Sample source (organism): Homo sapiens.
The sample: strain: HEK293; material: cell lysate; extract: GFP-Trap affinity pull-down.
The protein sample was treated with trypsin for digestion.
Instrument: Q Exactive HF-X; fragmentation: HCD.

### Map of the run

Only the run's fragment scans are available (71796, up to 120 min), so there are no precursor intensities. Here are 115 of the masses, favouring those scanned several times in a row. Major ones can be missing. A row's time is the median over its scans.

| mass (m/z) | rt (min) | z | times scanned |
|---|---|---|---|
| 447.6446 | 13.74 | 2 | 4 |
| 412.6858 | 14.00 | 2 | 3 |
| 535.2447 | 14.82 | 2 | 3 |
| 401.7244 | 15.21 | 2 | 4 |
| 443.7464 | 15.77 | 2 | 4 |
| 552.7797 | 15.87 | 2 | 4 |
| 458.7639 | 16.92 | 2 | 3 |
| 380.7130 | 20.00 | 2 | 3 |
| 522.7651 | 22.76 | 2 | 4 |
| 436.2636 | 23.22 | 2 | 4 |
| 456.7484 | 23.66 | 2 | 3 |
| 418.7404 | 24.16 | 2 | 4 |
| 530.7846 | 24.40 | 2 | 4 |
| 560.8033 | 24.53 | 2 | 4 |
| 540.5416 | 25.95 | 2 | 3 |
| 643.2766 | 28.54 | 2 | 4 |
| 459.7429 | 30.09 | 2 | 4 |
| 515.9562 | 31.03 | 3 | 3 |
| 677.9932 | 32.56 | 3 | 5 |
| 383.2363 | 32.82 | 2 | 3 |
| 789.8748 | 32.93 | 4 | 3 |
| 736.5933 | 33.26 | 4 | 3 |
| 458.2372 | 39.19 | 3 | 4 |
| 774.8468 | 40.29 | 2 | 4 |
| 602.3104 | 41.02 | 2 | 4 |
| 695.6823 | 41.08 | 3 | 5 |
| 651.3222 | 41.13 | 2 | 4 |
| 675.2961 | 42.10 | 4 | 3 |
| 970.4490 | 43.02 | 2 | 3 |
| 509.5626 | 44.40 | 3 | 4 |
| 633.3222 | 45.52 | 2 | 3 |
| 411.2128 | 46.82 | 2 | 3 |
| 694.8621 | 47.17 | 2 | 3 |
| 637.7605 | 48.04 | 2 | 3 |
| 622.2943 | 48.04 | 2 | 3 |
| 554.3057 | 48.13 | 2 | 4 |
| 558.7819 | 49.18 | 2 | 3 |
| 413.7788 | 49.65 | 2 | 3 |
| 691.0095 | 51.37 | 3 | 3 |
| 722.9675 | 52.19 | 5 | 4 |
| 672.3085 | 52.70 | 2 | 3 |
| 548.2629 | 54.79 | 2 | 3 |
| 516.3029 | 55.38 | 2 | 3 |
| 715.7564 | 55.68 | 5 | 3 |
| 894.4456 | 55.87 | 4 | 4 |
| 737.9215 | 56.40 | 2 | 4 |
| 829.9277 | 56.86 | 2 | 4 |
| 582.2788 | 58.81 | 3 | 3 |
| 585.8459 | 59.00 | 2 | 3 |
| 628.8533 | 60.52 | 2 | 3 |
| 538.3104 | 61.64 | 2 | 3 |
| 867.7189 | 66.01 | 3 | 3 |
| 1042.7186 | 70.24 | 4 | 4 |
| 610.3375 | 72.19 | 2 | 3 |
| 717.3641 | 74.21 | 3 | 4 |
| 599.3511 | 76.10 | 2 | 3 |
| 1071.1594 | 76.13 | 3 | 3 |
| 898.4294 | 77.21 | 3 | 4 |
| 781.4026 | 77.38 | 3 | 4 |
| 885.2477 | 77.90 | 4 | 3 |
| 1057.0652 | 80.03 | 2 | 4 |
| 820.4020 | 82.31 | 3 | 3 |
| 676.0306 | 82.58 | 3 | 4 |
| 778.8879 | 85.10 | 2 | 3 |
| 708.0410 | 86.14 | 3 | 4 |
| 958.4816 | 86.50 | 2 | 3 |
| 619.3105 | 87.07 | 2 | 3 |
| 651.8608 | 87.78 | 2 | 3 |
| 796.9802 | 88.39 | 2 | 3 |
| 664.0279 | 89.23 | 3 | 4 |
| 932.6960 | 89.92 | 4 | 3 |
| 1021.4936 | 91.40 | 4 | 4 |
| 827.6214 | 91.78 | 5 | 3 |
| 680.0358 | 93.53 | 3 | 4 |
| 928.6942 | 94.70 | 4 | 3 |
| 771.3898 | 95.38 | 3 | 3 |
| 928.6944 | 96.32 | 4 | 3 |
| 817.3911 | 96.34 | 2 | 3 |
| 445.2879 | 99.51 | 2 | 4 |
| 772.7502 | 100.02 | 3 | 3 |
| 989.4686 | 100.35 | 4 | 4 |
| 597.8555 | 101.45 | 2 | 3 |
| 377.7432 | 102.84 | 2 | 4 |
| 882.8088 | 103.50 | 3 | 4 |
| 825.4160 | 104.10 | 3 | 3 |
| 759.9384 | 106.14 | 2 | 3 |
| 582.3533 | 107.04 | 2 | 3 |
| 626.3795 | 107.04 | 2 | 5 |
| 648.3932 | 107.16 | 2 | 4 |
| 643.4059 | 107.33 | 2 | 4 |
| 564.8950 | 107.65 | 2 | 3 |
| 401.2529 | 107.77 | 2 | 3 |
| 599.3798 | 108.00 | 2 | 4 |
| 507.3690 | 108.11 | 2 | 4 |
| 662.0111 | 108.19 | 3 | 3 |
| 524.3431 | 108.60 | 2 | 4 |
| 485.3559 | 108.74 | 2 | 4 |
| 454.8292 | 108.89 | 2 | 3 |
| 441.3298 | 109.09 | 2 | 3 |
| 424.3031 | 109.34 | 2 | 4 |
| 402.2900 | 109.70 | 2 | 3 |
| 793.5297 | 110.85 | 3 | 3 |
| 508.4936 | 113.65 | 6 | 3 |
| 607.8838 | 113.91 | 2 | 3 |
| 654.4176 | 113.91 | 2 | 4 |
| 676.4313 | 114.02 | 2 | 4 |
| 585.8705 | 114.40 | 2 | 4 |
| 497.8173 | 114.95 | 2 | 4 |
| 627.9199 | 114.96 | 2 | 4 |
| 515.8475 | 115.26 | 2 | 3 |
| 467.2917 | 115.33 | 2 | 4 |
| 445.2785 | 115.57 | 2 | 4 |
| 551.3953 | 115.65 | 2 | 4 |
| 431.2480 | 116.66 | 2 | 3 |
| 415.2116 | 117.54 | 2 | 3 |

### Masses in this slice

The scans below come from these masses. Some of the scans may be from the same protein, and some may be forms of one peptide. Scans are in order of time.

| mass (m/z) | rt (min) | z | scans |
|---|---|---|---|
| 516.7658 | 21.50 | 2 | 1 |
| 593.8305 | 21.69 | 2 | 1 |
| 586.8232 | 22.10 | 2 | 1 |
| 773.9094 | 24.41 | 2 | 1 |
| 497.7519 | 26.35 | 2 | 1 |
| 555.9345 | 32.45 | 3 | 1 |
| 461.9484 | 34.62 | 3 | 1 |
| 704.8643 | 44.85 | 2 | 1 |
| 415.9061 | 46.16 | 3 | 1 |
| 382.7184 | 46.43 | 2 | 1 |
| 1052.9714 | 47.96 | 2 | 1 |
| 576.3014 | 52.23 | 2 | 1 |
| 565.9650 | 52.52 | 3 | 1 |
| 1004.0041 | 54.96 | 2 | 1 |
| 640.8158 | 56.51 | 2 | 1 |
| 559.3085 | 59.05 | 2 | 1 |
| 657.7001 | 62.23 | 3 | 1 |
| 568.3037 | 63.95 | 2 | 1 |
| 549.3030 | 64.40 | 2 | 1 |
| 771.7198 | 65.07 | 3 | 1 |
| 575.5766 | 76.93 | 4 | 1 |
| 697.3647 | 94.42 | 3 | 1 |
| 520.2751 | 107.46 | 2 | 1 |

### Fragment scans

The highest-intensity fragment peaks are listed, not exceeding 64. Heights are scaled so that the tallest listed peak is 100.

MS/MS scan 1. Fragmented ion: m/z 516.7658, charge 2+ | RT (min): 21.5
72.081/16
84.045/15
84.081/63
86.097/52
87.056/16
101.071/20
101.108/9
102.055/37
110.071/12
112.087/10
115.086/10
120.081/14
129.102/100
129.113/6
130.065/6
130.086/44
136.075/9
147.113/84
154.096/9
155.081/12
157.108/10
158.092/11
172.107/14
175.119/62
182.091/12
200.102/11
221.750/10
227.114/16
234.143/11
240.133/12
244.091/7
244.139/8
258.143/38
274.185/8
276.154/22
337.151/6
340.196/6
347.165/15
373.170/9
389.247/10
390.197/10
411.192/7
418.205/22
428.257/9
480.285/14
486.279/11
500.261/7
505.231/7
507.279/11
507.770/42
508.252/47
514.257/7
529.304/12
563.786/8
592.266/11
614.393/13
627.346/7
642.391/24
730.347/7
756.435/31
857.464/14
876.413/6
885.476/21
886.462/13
Rank 1: RVEELCQR
Match confidence: 98%
Other candidates: nothing close
Fragment assignments: 72.08 is Imm-V, 84.05 is Imm-E-H2O, 86.10 is Imm-L/I, 101.07 is Imm-Q, 102.06 is Imm-E, 112.09 is Imm-R-NH3, 129.11 is a1, 157.11 is y1-H2O, 158.09 is y1-NH3, 175.12 is y1, 508.25 is precursor-NH3++, 514.26 is b4, 627.35 is b5, 730.35 is b6, 876.41 is y7
Probably mixed in: SRLATLNEK/2 at m/z 516.30, with 147.11 is y1, 244.14 is b2, 276.15 is y2, 390.20 is y3, 428.26 is b4, 529.30 is b5, 642.39 is b6, 756.44 is b7, 885.48 is b8

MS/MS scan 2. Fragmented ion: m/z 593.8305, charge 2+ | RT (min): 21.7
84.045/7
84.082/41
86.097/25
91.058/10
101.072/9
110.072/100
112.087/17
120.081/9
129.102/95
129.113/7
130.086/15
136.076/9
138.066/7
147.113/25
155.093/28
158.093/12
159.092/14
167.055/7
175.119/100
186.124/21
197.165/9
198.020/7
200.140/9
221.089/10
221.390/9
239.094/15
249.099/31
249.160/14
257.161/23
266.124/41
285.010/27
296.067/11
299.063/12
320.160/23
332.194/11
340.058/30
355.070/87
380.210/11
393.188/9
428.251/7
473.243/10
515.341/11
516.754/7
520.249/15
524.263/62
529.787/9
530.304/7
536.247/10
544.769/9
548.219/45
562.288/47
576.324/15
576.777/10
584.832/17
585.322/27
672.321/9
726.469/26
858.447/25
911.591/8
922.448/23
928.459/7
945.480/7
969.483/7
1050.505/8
Rank 1: KIADEDALRR
Match confidence: 98%
Other candidates: nothing close
Fragment assignments: 84.05 is Imm-E-H2O, 84.08 is Imm-K-NH3, 86.10 is Imm-L/I, 112.09 is Imm-R-NH3, 129.11 is Imm-R, 158.09 is y1-NH3, 175.12 is y1, 380.21 is y6++, 428.25 is b4, 473.24 is y8++, 515.34 is y4, 529.79 is y9++, 584.83 is precursor-H2O++, 585.32 is precursor-NH3++, 672.32 is b6, 928.46 is y8-NH3, 945.48 is y8

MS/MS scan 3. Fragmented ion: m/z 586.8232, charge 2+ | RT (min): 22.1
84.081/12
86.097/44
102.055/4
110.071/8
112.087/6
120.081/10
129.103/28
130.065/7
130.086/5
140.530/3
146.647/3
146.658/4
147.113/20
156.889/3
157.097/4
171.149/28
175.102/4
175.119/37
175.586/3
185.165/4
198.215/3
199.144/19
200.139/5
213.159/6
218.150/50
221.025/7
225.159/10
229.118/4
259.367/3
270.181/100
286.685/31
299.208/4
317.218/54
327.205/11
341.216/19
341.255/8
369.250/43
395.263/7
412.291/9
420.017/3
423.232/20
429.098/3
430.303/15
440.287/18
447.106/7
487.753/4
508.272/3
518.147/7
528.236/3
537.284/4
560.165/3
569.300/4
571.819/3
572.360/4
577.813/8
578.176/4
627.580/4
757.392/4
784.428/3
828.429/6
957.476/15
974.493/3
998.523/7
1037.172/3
Rank 1: VVEASDRLQR
Match confidence: 99%
Other candidates: nothing close
Fragment assignments: 86.10 is Imm-L/I, 102.06 is Imm-E, 112.09 is Imm-R-NH3, 171.15 is a2, 175.12 is y1, 199.14 is b2, 423.23 is y7++, 487.75 is y8++, 537.28 is y9++, 572.36 is y4, 577.81 is precursor-H2O++, 828.43 is y7-NH3, 957.48 is y8-NH3, 974.49 is y8, 998.52 is b9

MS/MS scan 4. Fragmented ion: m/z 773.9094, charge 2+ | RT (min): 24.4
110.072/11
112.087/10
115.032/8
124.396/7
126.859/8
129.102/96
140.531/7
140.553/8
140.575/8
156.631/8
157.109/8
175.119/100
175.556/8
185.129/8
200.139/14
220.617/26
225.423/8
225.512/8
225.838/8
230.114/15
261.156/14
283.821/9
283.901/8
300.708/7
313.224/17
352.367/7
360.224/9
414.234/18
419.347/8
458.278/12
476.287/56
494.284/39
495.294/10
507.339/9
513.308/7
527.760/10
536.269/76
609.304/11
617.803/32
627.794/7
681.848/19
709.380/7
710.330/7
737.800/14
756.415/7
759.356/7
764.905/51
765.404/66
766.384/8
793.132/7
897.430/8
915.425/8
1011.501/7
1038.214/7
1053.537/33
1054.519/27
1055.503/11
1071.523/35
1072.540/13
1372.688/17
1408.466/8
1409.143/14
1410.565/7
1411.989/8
Rank 1: IAKYPHVEDYRR
Match confidence: 99%
Other candidates: nothing close
Fragment assignments: 110.07 is Imm-H, 112.09 is Imm-R-NH3, 157.11 is y1-H2O, 175.12 is y1, 185.13 is b2, 200.14 is internal-AK, 313.22 is b3, 458.28 is b4-H2O, 476.29 is b4, 494.28 is y3, 527.76 is y8-NH3++, 536.27 is y8++, 609.30 is y4, 617.80 is y9++, 681.85 is y10++, 764.91 is precursor-H2O++, 765.40 is precursor-NH3++, 1053.54 is b9, 1054.52 is y8-NH3, 1071.52 is y8, 1372.69 is b11

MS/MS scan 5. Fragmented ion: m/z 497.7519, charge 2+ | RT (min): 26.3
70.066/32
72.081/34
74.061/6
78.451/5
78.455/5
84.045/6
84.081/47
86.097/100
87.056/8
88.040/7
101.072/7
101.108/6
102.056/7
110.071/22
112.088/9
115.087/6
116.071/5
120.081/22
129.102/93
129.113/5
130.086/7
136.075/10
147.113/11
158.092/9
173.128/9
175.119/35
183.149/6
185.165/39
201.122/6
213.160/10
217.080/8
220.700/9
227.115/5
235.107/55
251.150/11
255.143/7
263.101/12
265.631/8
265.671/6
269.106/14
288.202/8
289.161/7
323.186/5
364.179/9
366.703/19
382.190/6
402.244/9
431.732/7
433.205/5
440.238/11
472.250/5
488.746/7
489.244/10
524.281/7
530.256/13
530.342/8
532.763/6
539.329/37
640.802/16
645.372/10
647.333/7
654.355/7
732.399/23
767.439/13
Rank 1: DFSDKINR
Match confidence: 99%
Other candidates: nothing close
Fragment assignments: 84.08 is Imm-K-NH3, 86.10 is Imm-L/I, 87.06 is Imm-N, 88.04 is a1, 101.11 is Imm-K, 112.09 is Imm-R-NH3, 120.08 is Imm-F, 129.11 is Imm-R, 158.09 is y1-NH3, 175.12 is y1, 235.11 is a2, 263.10 is b2, 265.67 is y4++, 289.16 is y2, 323.19 is y5++, 366.70 is y6++, 402.24 is y3, 440.24 is y7++, 488.75 is precursor-H2O++, 489.24 is precursor-NH3++, 530.34 is y4, 645.37 is y5, 732.40 is y6

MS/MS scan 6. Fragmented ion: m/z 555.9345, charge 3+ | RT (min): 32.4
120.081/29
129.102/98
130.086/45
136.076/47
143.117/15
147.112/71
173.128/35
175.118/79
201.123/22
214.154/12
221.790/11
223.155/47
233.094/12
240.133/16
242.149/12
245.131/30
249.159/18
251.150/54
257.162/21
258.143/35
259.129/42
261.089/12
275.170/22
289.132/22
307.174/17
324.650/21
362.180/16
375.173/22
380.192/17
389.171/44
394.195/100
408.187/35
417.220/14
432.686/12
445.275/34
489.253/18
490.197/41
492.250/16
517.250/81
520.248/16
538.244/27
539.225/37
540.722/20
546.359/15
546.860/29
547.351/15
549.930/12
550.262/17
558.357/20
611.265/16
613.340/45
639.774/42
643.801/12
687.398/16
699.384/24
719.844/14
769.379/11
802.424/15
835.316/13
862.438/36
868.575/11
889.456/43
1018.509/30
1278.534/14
Rank 1: HIEHMESDELGLQK
Match confidence: 99%
Other candidates: nothing close
Fragment assignments: 129.10 is y1-H2O, 130.09 is y1-NH3, 147.11 is y1, 214.15 is internal-LQ-CO, 223.16 is a2, 233.09 is internal-ME-CO, 242.15 is internal-LQ, 251.15 is b2, 257.16 is y2-H2O, 258.14 is y2-NH3, 259.13 is b4++, 261.09 is internal-ME, 275.17 is y2, 324.65 is b5++, 362.18 is b3-H2O, 380.19 is b3, 389.17 is b6++, 432.69 is b7++, 445.28 is y4, 489.25 is a4, 490.20 is b8++, 517.25 is b4, 549.93 is precursor-H2O+++, 550.26 is precursor-NH3+++, 558.36 is y5, 611.27 is b10++, 639.77 is b11++, 643.80 is y11++, 687.40 is y6, 802.42 is y7, 889.46 is y8, 1018.51 is y9, 1278.53 is b11

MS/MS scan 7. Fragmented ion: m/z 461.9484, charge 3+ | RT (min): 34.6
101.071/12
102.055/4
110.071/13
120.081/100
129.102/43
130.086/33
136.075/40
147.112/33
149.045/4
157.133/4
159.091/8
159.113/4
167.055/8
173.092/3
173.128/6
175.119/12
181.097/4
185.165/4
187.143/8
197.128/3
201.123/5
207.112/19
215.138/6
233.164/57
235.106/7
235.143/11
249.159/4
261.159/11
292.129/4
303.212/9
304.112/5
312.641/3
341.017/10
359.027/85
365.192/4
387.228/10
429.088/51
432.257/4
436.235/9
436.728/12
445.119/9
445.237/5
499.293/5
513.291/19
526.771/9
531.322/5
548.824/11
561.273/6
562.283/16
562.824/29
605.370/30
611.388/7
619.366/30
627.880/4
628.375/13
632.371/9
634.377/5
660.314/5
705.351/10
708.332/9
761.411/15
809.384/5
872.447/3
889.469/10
Rank 1: VLRLEEREVLK
Match confidence: 70%
Other candidates: nothing close
Fragment assignments: 102.06 is Imm-E, 129.10 is y1-H2O, 130.09 is y1-NH3, 147.11 is y1, 185.17 is a2, 233.16 is b4-NH3++, 387.23 is y6++, 513.29 is b8++, 562.82 is b9++, 611.39 is b5, 619.37 is b10++, 634.38 is y10-NH3++
Probably mixed in: FIAYQETVEKR/3 at m/z 461.91, with 175.12 is y1, 261.16 is b2, 303.21 is y2, 432.26 is y3, 531.32 is y4, 632.37 is y5, 761.41 is y6, 889.47 is y7

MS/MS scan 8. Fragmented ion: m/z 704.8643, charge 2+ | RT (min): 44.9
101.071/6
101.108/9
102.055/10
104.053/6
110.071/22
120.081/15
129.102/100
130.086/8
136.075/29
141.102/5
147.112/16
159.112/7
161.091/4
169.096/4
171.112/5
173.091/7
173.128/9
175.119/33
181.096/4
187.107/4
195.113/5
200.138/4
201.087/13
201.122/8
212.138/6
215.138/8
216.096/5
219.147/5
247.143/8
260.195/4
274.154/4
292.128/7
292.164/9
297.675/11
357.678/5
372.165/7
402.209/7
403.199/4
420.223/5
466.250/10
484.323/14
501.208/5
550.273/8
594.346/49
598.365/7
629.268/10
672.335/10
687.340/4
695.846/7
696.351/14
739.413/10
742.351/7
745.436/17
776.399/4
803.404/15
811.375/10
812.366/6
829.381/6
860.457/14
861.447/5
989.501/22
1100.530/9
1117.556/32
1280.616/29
Rank 1: KYQEDFNPLVR
Match confidence: 99%
Other candidates: nothing close
Fragment assignments: 101.07 is Imm-Q, 101.11 is a1, 102.06 is Imm-E, 120.08 is Imm-F, 136.08 is Imm-Y, 175.12 is y1, 274.15 is b2-H2O, 292.16 is b2, 402.21 is b3-H2O, 403.20 is b3-NH3, 420.22 is b3, 484.32 is y4, 550.27 is y9-H2O++, 598.37 is y5, 696.35 is precursor-NH3++, 745.44 is y6, 860.46 is y7, 989.50 is y8, 1100.53 is y9-NH3, 1117.56 is y9, 1280.62 is y10

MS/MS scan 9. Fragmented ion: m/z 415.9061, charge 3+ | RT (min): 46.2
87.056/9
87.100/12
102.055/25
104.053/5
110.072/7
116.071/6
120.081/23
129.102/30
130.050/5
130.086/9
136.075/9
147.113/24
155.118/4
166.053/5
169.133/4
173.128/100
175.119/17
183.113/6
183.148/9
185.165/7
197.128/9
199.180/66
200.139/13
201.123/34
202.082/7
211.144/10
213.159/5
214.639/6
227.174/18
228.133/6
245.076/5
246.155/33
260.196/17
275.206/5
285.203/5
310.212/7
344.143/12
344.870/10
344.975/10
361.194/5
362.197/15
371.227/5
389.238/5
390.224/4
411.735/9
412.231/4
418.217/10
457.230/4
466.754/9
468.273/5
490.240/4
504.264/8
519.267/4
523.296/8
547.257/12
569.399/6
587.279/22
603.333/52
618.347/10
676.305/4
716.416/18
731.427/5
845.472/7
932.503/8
Rank 1: SLLSNLDEVKK
Match confidence: 99%
Other candidates: nothing close
Fragment assignments: 87.06 is Imm-N, 102.06 is Imm-E, 129.10 is y1-H2O, 130.09 is y1-NH3, 147.11 is y1, 173.13 is a2, 183.11 is b2-H2O, 201.12 is b2, 275.21 is y2, 344.14 is internal-DEV, 457.23 is internal-LDEV, 466.75 is y8++, 523.30 is y9++, 618.35 is y5, 731.43 is y6, 845.47 is y7, 932.50 is y8

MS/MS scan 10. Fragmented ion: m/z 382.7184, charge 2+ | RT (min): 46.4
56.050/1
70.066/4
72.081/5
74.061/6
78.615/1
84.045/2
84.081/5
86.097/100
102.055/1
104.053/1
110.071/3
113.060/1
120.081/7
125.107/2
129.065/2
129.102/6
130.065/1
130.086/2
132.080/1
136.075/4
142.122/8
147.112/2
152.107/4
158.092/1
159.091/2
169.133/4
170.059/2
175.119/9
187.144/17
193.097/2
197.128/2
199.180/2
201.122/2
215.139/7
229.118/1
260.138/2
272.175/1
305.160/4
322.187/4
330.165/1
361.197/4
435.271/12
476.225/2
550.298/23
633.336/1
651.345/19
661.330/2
Rank 1: unassigned

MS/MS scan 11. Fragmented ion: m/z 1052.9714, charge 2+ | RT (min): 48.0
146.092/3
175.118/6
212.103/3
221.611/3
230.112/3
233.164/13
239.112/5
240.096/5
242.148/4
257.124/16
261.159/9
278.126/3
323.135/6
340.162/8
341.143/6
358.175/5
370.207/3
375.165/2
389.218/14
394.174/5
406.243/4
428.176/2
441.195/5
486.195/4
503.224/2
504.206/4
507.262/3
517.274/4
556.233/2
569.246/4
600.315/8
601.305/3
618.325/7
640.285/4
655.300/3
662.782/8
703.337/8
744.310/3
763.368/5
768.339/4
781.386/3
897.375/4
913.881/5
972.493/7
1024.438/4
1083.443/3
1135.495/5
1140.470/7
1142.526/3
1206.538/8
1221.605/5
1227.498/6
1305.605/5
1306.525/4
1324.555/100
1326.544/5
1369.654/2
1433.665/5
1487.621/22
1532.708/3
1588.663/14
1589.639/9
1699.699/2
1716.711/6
Rank 1: FIQQTYPSGGEEQAQYCR
Match confidence: 99%
Other candidates: nothing close
Fragment assignments: 175.12 is y1, 212.10 is internal-QT-H2O, 230.11 is internal-QT, 233.16 is a2, 242.15 is internal-IQ, 257.12 is internal-QQ, 261.16 is b2, 278.13 is y2, 370.21 is internal-IQQ, 389.22 is b3, 428.18 is internal-PSGGE, 441.20 is y3, 517.27 is b4, 569.25 is y4, 600.32 is b5-H2O, 601.31 is b5-NH3, 618.33 is b5, 640.29 is y5, 662.78 is y12++, 744.31 is y13++, 763.37 is b6-H2O, 768.34 is y6, 781.39 is b6, 897.38 is y7, 913.88 is y16-H2O++, 1083.44 is y9, 1140.47 is y10, 1227.50 is y11, 1306.53 is y12-H2O, 1324.56 is y12, 1487.62 is y13, 1588.66 is y14, 1699.70 is y15-NH3, 1716.71 is y15

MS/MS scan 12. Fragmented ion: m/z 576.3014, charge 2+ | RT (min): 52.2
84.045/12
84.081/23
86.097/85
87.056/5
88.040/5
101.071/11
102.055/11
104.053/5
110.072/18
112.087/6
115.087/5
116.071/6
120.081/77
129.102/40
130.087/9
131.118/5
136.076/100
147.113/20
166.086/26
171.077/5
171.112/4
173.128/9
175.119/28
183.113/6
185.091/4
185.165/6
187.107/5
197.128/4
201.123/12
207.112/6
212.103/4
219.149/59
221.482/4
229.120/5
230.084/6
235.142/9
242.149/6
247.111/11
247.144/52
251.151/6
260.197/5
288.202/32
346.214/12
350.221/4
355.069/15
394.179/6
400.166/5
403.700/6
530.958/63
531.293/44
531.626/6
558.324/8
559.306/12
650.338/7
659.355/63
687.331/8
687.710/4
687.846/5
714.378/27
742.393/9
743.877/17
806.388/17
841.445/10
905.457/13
Rank 1: VFVM(ox)PNGMLK
Match confidence: 99%
Other candidates: nothing close
Fragment assignments: 84.08 is Imm-K-NH3, 86.10 is Imm-L/I, 87.06 is Imm-N, 104.05 is Imm-M, 120.08 is Imm-F, 129.10 is y1-H2O, 130.09 is y1-NH3, 147.11 is y1, 219.15 is a2, 247.14 is b2, 260.20 is y2, 346.21 is b3, 394.18 is internal-FVM(ox), 400.17 is internal-PNGM, 403.70 is y7++, 659.36 is y6, 742.39 is y7-CH4SO, 806.39 is y7, 905.46 is y8

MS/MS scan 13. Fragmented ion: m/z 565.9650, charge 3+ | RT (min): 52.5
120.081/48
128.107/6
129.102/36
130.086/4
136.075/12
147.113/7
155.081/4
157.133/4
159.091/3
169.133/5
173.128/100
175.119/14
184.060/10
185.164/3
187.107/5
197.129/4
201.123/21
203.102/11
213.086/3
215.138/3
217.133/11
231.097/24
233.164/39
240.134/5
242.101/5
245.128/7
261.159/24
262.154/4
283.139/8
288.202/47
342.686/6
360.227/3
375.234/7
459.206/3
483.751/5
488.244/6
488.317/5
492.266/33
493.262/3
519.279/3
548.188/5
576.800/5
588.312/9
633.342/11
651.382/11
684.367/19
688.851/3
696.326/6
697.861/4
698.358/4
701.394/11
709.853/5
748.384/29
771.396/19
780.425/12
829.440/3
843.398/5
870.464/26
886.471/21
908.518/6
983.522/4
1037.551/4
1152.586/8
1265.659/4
Rank 1: TVTEIDEKEYISLR
Match confidence: 99%
Other candidates: nothing close
Fragment assignments: 136.08 is Imm-Y, 173.13 is a2, 175.12 is y1, 201.12 is b2, 288.20 is y2, 375.23 is y3, 459.21 is internal-TEID, 488.32 is y4, 519.28 is y8++, 576.80 is y9++, 633.34 is y10++, 651.38 is y5, 688.85 is y11-H2O++, 696.33 is b12-NH3++, 697.86 is y11++, 698.36 is y11++ 13C, 748.38 is y12++, 780.43 is y6, 908.52 is y7, 1037.55 is y8, 1152.59 is y9
Probably mixed in: FPGQLNADLR/2 at m/z 565.80, with 245.13 is b2, 588.31 is y5, 701.39 is y6, 843.40 is b8, 886.47 is y8, 983.52 is y9

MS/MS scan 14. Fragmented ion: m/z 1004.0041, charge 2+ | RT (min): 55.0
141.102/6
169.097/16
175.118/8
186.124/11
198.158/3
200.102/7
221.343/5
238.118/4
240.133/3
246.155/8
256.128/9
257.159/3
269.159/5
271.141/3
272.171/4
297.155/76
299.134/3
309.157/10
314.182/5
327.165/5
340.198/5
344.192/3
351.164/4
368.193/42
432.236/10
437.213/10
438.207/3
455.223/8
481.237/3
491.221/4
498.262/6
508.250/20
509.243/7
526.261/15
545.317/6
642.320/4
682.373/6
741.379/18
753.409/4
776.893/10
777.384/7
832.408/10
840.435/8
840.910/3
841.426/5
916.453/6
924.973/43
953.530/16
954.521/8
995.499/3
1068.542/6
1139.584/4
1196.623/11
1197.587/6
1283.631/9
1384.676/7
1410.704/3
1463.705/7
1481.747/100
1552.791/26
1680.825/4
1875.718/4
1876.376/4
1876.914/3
Rank 1: SAPAQAPTSGADLSAHLWAR
Match confidence: 99%
Other candidates: nothing close
Fragment assignments: 141.10 is internal-AP-CO, 169.10 is internal-AP, 175.12 is y1, 200.10 is internal-AQ, 238.12 is b3-H2O, 240.13 is internal-APA, 246.16 is y2, 256.13 is b3, 271.14 is internal-AQA, 297.16 is internal-PAQ, 309.16 is b4-H2O, 327.17 is b4, 368.19 is internal-APAQ, 432.24 is y3, 437.21 is b5-H2O, 455.22 is b5, 498.26 is a6, 508.25 is b6-H2O, 509.24 is b6-NH3, 526.26 is b6, 545.32 is y4, 642.32 is y12++, 682.37 is y5, 741.38 is y14++, 753.41 is y6, 776.89 is y15++, 832.41 is y16-NH3++, 840.44 is y7, 840.91 is y16++, 916.45 is y18-NH3++, 924.97 is y18++, 953.53 is y8, 995.50 is precursor-NH3++, 1068.54 is y9, 1139.58 is y10, 1196.62 is y11, 1283.63 is y12, 1384.68 is y13, 1481.75 is y14, 1552.79 is y15, 1680.83 is y16

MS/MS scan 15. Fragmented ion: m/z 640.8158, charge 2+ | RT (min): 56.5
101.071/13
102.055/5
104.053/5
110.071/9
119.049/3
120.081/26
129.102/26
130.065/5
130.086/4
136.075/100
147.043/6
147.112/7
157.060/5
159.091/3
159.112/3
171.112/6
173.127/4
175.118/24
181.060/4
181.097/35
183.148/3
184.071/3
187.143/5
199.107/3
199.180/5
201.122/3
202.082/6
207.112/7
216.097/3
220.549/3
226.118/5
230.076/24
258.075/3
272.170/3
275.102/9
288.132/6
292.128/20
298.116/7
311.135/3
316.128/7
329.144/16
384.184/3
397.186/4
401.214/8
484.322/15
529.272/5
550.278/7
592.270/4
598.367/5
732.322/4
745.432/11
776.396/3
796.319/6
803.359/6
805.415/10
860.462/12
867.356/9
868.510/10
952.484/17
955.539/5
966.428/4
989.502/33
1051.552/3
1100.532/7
Compared with scan 8, the neutral mass is about 128.10 Da lighter. Shared peaks include that scan's y1, y4, y5, y6, y7 and y8. Shifted by that mass: scan 8's b3 to 292.13 (b2 here).
Rank 1: YQEDFNPLVR
Match confidence: 99%
Other candidates: nothing close
Fragment assignments: 101.07 is Imm-Q, 102.06 is Imm-E, 120.08 is Imm-F, 136.08 is Imm-Y, 175.12 is y1, 275.10 is b2-NH3, 292.13 is b2, 484.32 is y4, 550.28 is y9-H2O++, 598.37 is y5, 745.43 is y6, 860.46 is y7, 989.50 is y8, 1100.53 is y9-NH3

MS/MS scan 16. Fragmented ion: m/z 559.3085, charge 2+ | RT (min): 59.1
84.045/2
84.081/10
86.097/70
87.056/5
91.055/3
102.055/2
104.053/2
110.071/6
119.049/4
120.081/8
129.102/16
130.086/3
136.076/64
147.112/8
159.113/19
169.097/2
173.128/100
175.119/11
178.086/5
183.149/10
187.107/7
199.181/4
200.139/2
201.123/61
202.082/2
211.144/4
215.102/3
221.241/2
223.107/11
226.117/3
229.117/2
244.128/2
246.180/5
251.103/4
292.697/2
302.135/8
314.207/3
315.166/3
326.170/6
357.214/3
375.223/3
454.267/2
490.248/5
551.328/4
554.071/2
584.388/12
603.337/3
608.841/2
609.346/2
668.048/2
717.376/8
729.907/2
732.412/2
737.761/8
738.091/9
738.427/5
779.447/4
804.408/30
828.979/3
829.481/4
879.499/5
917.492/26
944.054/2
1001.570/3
Relative to scan 9, this peptide measures about 128.09 Da lighter. Recurring here: scan 9's b2 and y1. Moved by the same mass: that scan's y5 to 490.25 (y4 here), y6 to 603.34 (y5 here), y7 to 717.38 (y6 here), y8 to 804.41 (y7 here).
Rank 1: SLLSNLDEVK
Match confidence: 99%
Other candidates: nothing close
Fragment assignments: 84.05 is Imm-E-H2O, 84.08 is Imm-K-NH3, 86.10 is Imm-L/I, 87.06 is Imm-N, 102.06 is Imm-E, 129.10 is y1-H2O, 130.09 is y1-NH3, 147.11 is y1, 173.13 is a2, 201.12 is b2, 202.08 is internal-SN, 229.12 is internal-LD, 246.18 is y2, 314.21 is b3, 315.17 is internal-LSN, 357.21 is y3-H2O, 375.22 is y3, 490.25 is y4, 603.34 is y5, 717.38 is y6, 804.41 is y7, 917.49 is y8

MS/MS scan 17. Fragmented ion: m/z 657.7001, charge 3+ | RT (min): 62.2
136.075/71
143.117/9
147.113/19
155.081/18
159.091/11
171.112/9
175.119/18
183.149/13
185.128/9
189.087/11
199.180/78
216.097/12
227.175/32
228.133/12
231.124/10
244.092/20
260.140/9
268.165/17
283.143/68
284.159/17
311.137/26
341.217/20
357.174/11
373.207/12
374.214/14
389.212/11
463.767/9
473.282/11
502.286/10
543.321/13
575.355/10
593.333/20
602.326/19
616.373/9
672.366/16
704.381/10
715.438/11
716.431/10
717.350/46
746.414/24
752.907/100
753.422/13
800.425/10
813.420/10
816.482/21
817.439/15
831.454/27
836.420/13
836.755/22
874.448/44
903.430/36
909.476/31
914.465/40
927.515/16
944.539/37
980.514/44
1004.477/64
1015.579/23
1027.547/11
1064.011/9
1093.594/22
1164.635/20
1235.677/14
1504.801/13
Rank 1: SRSVIEQGGIQTVDQLIK
Match confidence: 90%
Other candidates: nothing close
Fragment assignments: 147.11 is y1, 463.77 is y8-H2O++, 543.32 is b5, 616.37 is y5, 672.37 is b6, 715.44 is y6, 800.43 is b7, 816.48 is y7, 914.47 is b9, 927.52 is y8-NH3, 944.54 is y8, 1027.55 is b10
Probably mixed in: IINEPTAAAIAYGLDRTGK/3 at m/z 658.69, with 227.18 is b2, 341.22 is b3, 746.41 is y7, 909.48 is y8, 980.51 is y9, 1093.59 is y10, 1164.64 is y11, 1235.68 is y12, 1504.80 is y15

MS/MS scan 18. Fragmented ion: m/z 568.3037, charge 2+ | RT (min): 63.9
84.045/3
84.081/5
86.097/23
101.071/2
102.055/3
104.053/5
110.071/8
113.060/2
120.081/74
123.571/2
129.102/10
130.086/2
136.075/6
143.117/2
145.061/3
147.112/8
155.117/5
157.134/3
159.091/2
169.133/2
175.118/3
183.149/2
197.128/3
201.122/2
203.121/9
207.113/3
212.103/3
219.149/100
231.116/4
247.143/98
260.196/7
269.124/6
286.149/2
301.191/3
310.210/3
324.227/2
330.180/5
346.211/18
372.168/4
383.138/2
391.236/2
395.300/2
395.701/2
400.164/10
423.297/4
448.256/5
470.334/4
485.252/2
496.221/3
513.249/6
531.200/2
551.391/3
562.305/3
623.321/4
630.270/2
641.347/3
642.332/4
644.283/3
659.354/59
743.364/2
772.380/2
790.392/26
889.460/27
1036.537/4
Compared with scan 12, this peptide measures about 16.00 Da lighter. Recurring here: that scan's b2, b3, y1, y2 and y6. Shifted by that mass, divided by the ion's charge: scan 12's y7 to 790.39, y7++ to 395.70, y8 to 889.46.
Rank 1: VFVMPNGMLK
Match confidence: 99%
Other candidates: nothing close
Fragment assignments: 84.08 is Imm-K-NH3, 86.10 is Imm-L/I, 104.05 is Imm-M, 120.08 is Imm-F, 129.10 is y1-H2O, 130.09 is y1-NH3, 147.11 is y1, 203.12 is internal-VM-CO, 212.10 is internal-PN, 219.15 is a2, 231.12 is internal-VM, 247.14 is b2, 260.20 is y2, 269.12 is internal-PNG, 330.18 is y6++, 346.21 is b3, 391.24 is y3, 395.70 is y7++, 400.16 is internal-MPNG, 448.26 is y4, 513.25 is internal-PNGML, 562.31 is y5, 642.33 is y6-NH3, 659.35 is y6, 790.39 is y7, 889.46 is y8, 1036.54 is y9

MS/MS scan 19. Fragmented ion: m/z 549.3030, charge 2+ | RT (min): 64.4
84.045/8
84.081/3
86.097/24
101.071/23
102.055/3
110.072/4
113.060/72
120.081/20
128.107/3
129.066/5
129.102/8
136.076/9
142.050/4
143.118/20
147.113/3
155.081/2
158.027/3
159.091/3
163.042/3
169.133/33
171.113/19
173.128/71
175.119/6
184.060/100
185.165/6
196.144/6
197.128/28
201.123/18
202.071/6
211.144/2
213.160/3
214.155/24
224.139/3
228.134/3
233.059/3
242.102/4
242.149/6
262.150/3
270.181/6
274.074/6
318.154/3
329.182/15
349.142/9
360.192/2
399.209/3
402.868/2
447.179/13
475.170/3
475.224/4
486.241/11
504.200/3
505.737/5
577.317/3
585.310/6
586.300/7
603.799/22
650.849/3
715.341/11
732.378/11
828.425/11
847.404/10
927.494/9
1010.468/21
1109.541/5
Rank 1: AVVLEYFTR
Match confidence: 99%
Other candidates: nothing close
Fragment assignments: 84.05 is Imm-E-H2O, 86.10 is Imm-L/I, 102.06 is Imm-E, 120.08 is Imm-F, 136.08 is Imm-Y, 143.12 is a2, 171.11 is b2, 175.12 is y1, 270.18 is b3, 586.30 is y4, 715.34 is y5, 828.43 is y6, 927.49 is y7
Probably mixed in: TVQIPVYDFVSHSR/3 at m/z 549.95, with 201.12 is b2, 262.15 is y2, 329.18 is b3, 399.21 is y3, 486.24 is y4, 585.31 is y5, 732.38 is y6, 847.40 is y7, 1010.47 is y8, 1109.54 is y9

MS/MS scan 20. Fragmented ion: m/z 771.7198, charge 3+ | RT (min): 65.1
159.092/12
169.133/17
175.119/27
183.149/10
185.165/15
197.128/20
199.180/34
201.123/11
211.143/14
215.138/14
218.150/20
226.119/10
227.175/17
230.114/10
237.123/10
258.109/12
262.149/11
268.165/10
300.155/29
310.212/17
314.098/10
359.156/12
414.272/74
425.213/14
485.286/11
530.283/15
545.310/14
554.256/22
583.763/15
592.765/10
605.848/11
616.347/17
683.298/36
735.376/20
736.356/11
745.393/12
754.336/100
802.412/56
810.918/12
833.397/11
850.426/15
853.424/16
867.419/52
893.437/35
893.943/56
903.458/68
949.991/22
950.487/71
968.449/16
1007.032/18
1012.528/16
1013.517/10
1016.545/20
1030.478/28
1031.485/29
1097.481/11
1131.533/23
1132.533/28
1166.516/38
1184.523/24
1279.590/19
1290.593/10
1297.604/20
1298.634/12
Rank 1: VIEGHSMVDESLITGEAMPVAK
Match confidence: 99%
Other candidates: nothing close
Fragment assignments: 185.17 is a2, 201.12 is y2-NH3, 218.15 is y2, 258.11 is internal-GEA, 268.17 is internal-PVA, 300.16 is internal-IEG, 359.16 is internal-TGEA, 414.27 is y4, 545.31 is y5, 583.76 is b11-H2O++, 592.77 is b11++, 616.35 is y6, 745.39 is y7, 802.41 is y8, 853.42 is b8, 903.46 is y9, 968.45 is b9, 1016.55 is y10, 1097.48 is b10, 1166.52 is b11-H2O, 1184.52 is b11, 1279.59 is b12-H2O, 1297.60 is b12
Probably mixed in: IIKPVLTQESATYIAEEYSR/3 at m/z 771.08, with 175.12 is y1, 227.18 is b2, 262.15 is y2, 425.21 is y3, 554.26 is y4, 683.30 is y5, 754.34 is y6, 867.42 is y7, 1030.48 is y8, 1131.53 is y9

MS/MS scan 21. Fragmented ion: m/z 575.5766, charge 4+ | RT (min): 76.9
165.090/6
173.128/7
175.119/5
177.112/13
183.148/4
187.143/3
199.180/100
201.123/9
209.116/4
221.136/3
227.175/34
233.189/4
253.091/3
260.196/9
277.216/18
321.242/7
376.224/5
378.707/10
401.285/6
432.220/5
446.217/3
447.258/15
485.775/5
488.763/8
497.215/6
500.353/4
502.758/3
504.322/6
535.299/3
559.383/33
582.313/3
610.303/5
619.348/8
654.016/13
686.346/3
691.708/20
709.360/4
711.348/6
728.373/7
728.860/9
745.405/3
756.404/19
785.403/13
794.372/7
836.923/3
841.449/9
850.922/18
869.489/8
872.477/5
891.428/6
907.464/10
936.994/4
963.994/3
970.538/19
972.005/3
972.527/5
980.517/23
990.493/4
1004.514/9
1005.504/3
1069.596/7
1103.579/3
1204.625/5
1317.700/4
Rank 1: LIISELRNQYVTLHDMILK
Match confidence: 99%
Other candidates: nothing close
Fragment assignments: 173.13 is internal-IS-CO, 187.14 is y3++, 199.18 is a2, 201.12 is internal-IS, 227.18 is b2, 253.09 is internal-HD, 260.20 is y2, 378.71 is y6++, 485.78 is y8++, 497.22 is internal-LHDM, 504.32 is y4, 535.30 is y9++, 619.35 is y5, 654.02 is y16+++, 691.71 is y17+++, 756.40 is y6, 869.49 is y7, 872.48 is y14++, 936.99 is y15++, 963.99 is b16++, 970.54 is y8, 972.01 is y16-NH3++, 980.52 is y16++, 1069.60 is y9

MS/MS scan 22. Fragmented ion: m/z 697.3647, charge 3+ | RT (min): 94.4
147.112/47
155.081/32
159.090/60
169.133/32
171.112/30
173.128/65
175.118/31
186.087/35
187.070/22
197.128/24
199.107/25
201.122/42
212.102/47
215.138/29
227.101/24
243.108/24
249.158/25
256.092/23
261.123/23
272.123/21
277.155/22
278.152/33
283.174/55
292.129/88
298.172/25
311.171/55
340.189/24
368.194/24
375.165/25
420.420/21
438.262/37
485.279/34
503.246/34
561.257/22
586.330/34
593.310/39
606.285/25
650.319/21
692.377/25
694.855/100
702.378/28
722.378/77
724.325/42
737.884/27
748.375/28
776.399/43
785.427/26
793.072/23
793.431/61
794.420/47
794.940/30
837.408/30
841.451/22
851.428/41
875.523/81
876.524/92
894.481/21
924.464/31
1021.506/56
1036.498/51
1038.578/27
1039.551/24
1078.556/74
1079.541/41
Rank 1: AGYITPVPGGVGPMTVAMLMK
Match confidence: 99%
Other candidates: nothing close
Fragment assignments: 147.11 is y1, 212.10 is internal-PGG, 261.12 is y2-NH3, 278.15 is y2, 292.13 is b3, 298.17 is internal-TPV, 311.17 is internal-VPGG, 368.19 is internal-PGGVG, 593.31 is y5, 692.38 is y6, 694.86 is y14++, 702.38 is b7, 776.40 is y7-NH3, 793.43 is y7, 924.46 is y8, 1021.51 is y9, 1078.56 is y10

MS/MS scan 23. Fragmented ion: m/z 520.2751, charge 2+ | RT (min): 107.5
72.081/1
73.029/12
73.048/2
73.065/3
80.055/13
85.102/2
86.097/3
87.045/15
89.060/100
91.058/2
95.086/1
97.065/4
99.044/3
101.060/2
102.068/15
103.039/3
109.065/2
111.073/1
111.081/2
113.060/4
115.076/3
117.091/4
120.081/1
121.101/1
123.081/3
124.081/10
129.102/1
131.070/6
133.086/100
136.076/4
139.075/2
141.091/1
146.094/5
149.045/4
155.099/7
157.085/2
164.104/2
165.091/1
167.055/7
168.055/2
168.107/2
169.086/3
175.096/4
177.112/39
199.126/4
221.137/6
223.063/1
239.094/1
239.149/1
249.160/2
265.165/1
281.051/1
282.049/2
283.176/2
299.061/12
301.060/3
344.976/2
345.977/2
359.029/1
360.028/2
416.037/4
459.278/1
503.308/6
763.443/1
Rank 1: no reliable match

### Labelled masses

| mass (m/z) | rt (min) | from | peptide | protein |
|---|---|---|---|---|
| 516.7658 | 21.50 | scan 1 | RVEELCQR | RNF40 |
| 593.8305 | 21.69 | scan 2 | KIADEDALRR | RNF40 |
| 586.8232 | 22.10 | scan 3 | VVEASDRLQR | RNF40 |
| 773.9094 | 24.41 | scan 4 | IAKYPHVEDYRR | PSME3 |
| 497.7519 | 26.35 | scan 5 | DFSDKINR | PDCD6IP |
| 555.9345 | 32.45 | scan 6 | HIEHMESDELGLQK | RNF40 |
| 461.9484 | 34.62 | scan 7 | VLRLEEREVLK (uncertain) | MTHFD2, if the peptide is right |
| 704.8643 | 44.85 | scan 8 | KYQEDFNPLVR | QTRT2 |
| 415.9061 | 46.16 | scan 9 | SLLSNLDEVKK | PDCD6IP |
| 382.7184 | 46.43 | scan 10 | not assigned | - |
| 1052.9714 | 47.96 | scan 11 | FIQQTYPSGGEEQAQYCR | PDCD6IP |
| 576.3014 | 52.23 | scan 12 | VFVM(ox)PNGMLK | PSME3 |
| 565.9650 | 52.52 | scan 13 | TVTEIDEKEYISLR | PSME3 |
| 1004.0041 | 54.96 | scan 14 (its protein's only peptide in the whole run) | SAPAQAPTSGADLSAHLWAR | NT5DC2 (rests on one peptide) |
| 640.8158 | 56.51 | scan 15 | YQEDFNPLVR | QTRT2 |
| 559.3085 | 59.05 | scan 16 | SLLSNLDEVK | PDCD6IP |
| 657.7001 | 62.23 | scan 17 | SRSVIEQGGIQTVDQLIK | PDCD6IP |
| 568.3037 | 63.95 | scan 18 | VFVMPNGMLK | PSME3 |
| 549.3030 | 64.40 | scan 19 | AVVLEYFTR | POP4 |
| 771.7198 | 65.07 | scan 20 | VIEGHSMVDESLITGEAMPVAK | ATP7A |
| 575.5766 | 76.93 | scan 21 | LIISELRNQYVTLHDMILK | PSME3 |
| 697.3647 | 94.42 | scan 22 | AGYITPVPGGVGPMTVAMLMK | MTHFD2 |
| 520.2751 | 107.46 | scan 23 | not assigned | - |

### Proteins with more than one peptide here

- Scans 1, 2, 3 and 6: 4 peptides of E3 ubiquitin-protein ligase BRE1B (RNF40, O75150). These scans cover residues 195-212, 426-439 and 720-729 of its 1001 residues.
- Scans 4, 12, 13, 18 and 21: 4 peptides of Proteasome activator complex subunit 3 (PSME3, P61289). These scans cover residues 101-110 and 193-237 of its 254 residues.
- Scans 5, 9, 11, 16 and 17: 5 peptides of Programmed cell death 6-interacting protein (PDCD6IP, Q8WUM4). These scans cover residues 24-41, 299-306, 421-438 and 554-564 of its 868 residues.
- Scans 8 and 15: 2 peptides of Queuine tRNA-ribosyltransferase accessory subunit 2 (QTRT2, Q9H974). These scans cover residues 339-349 of its 415 residues.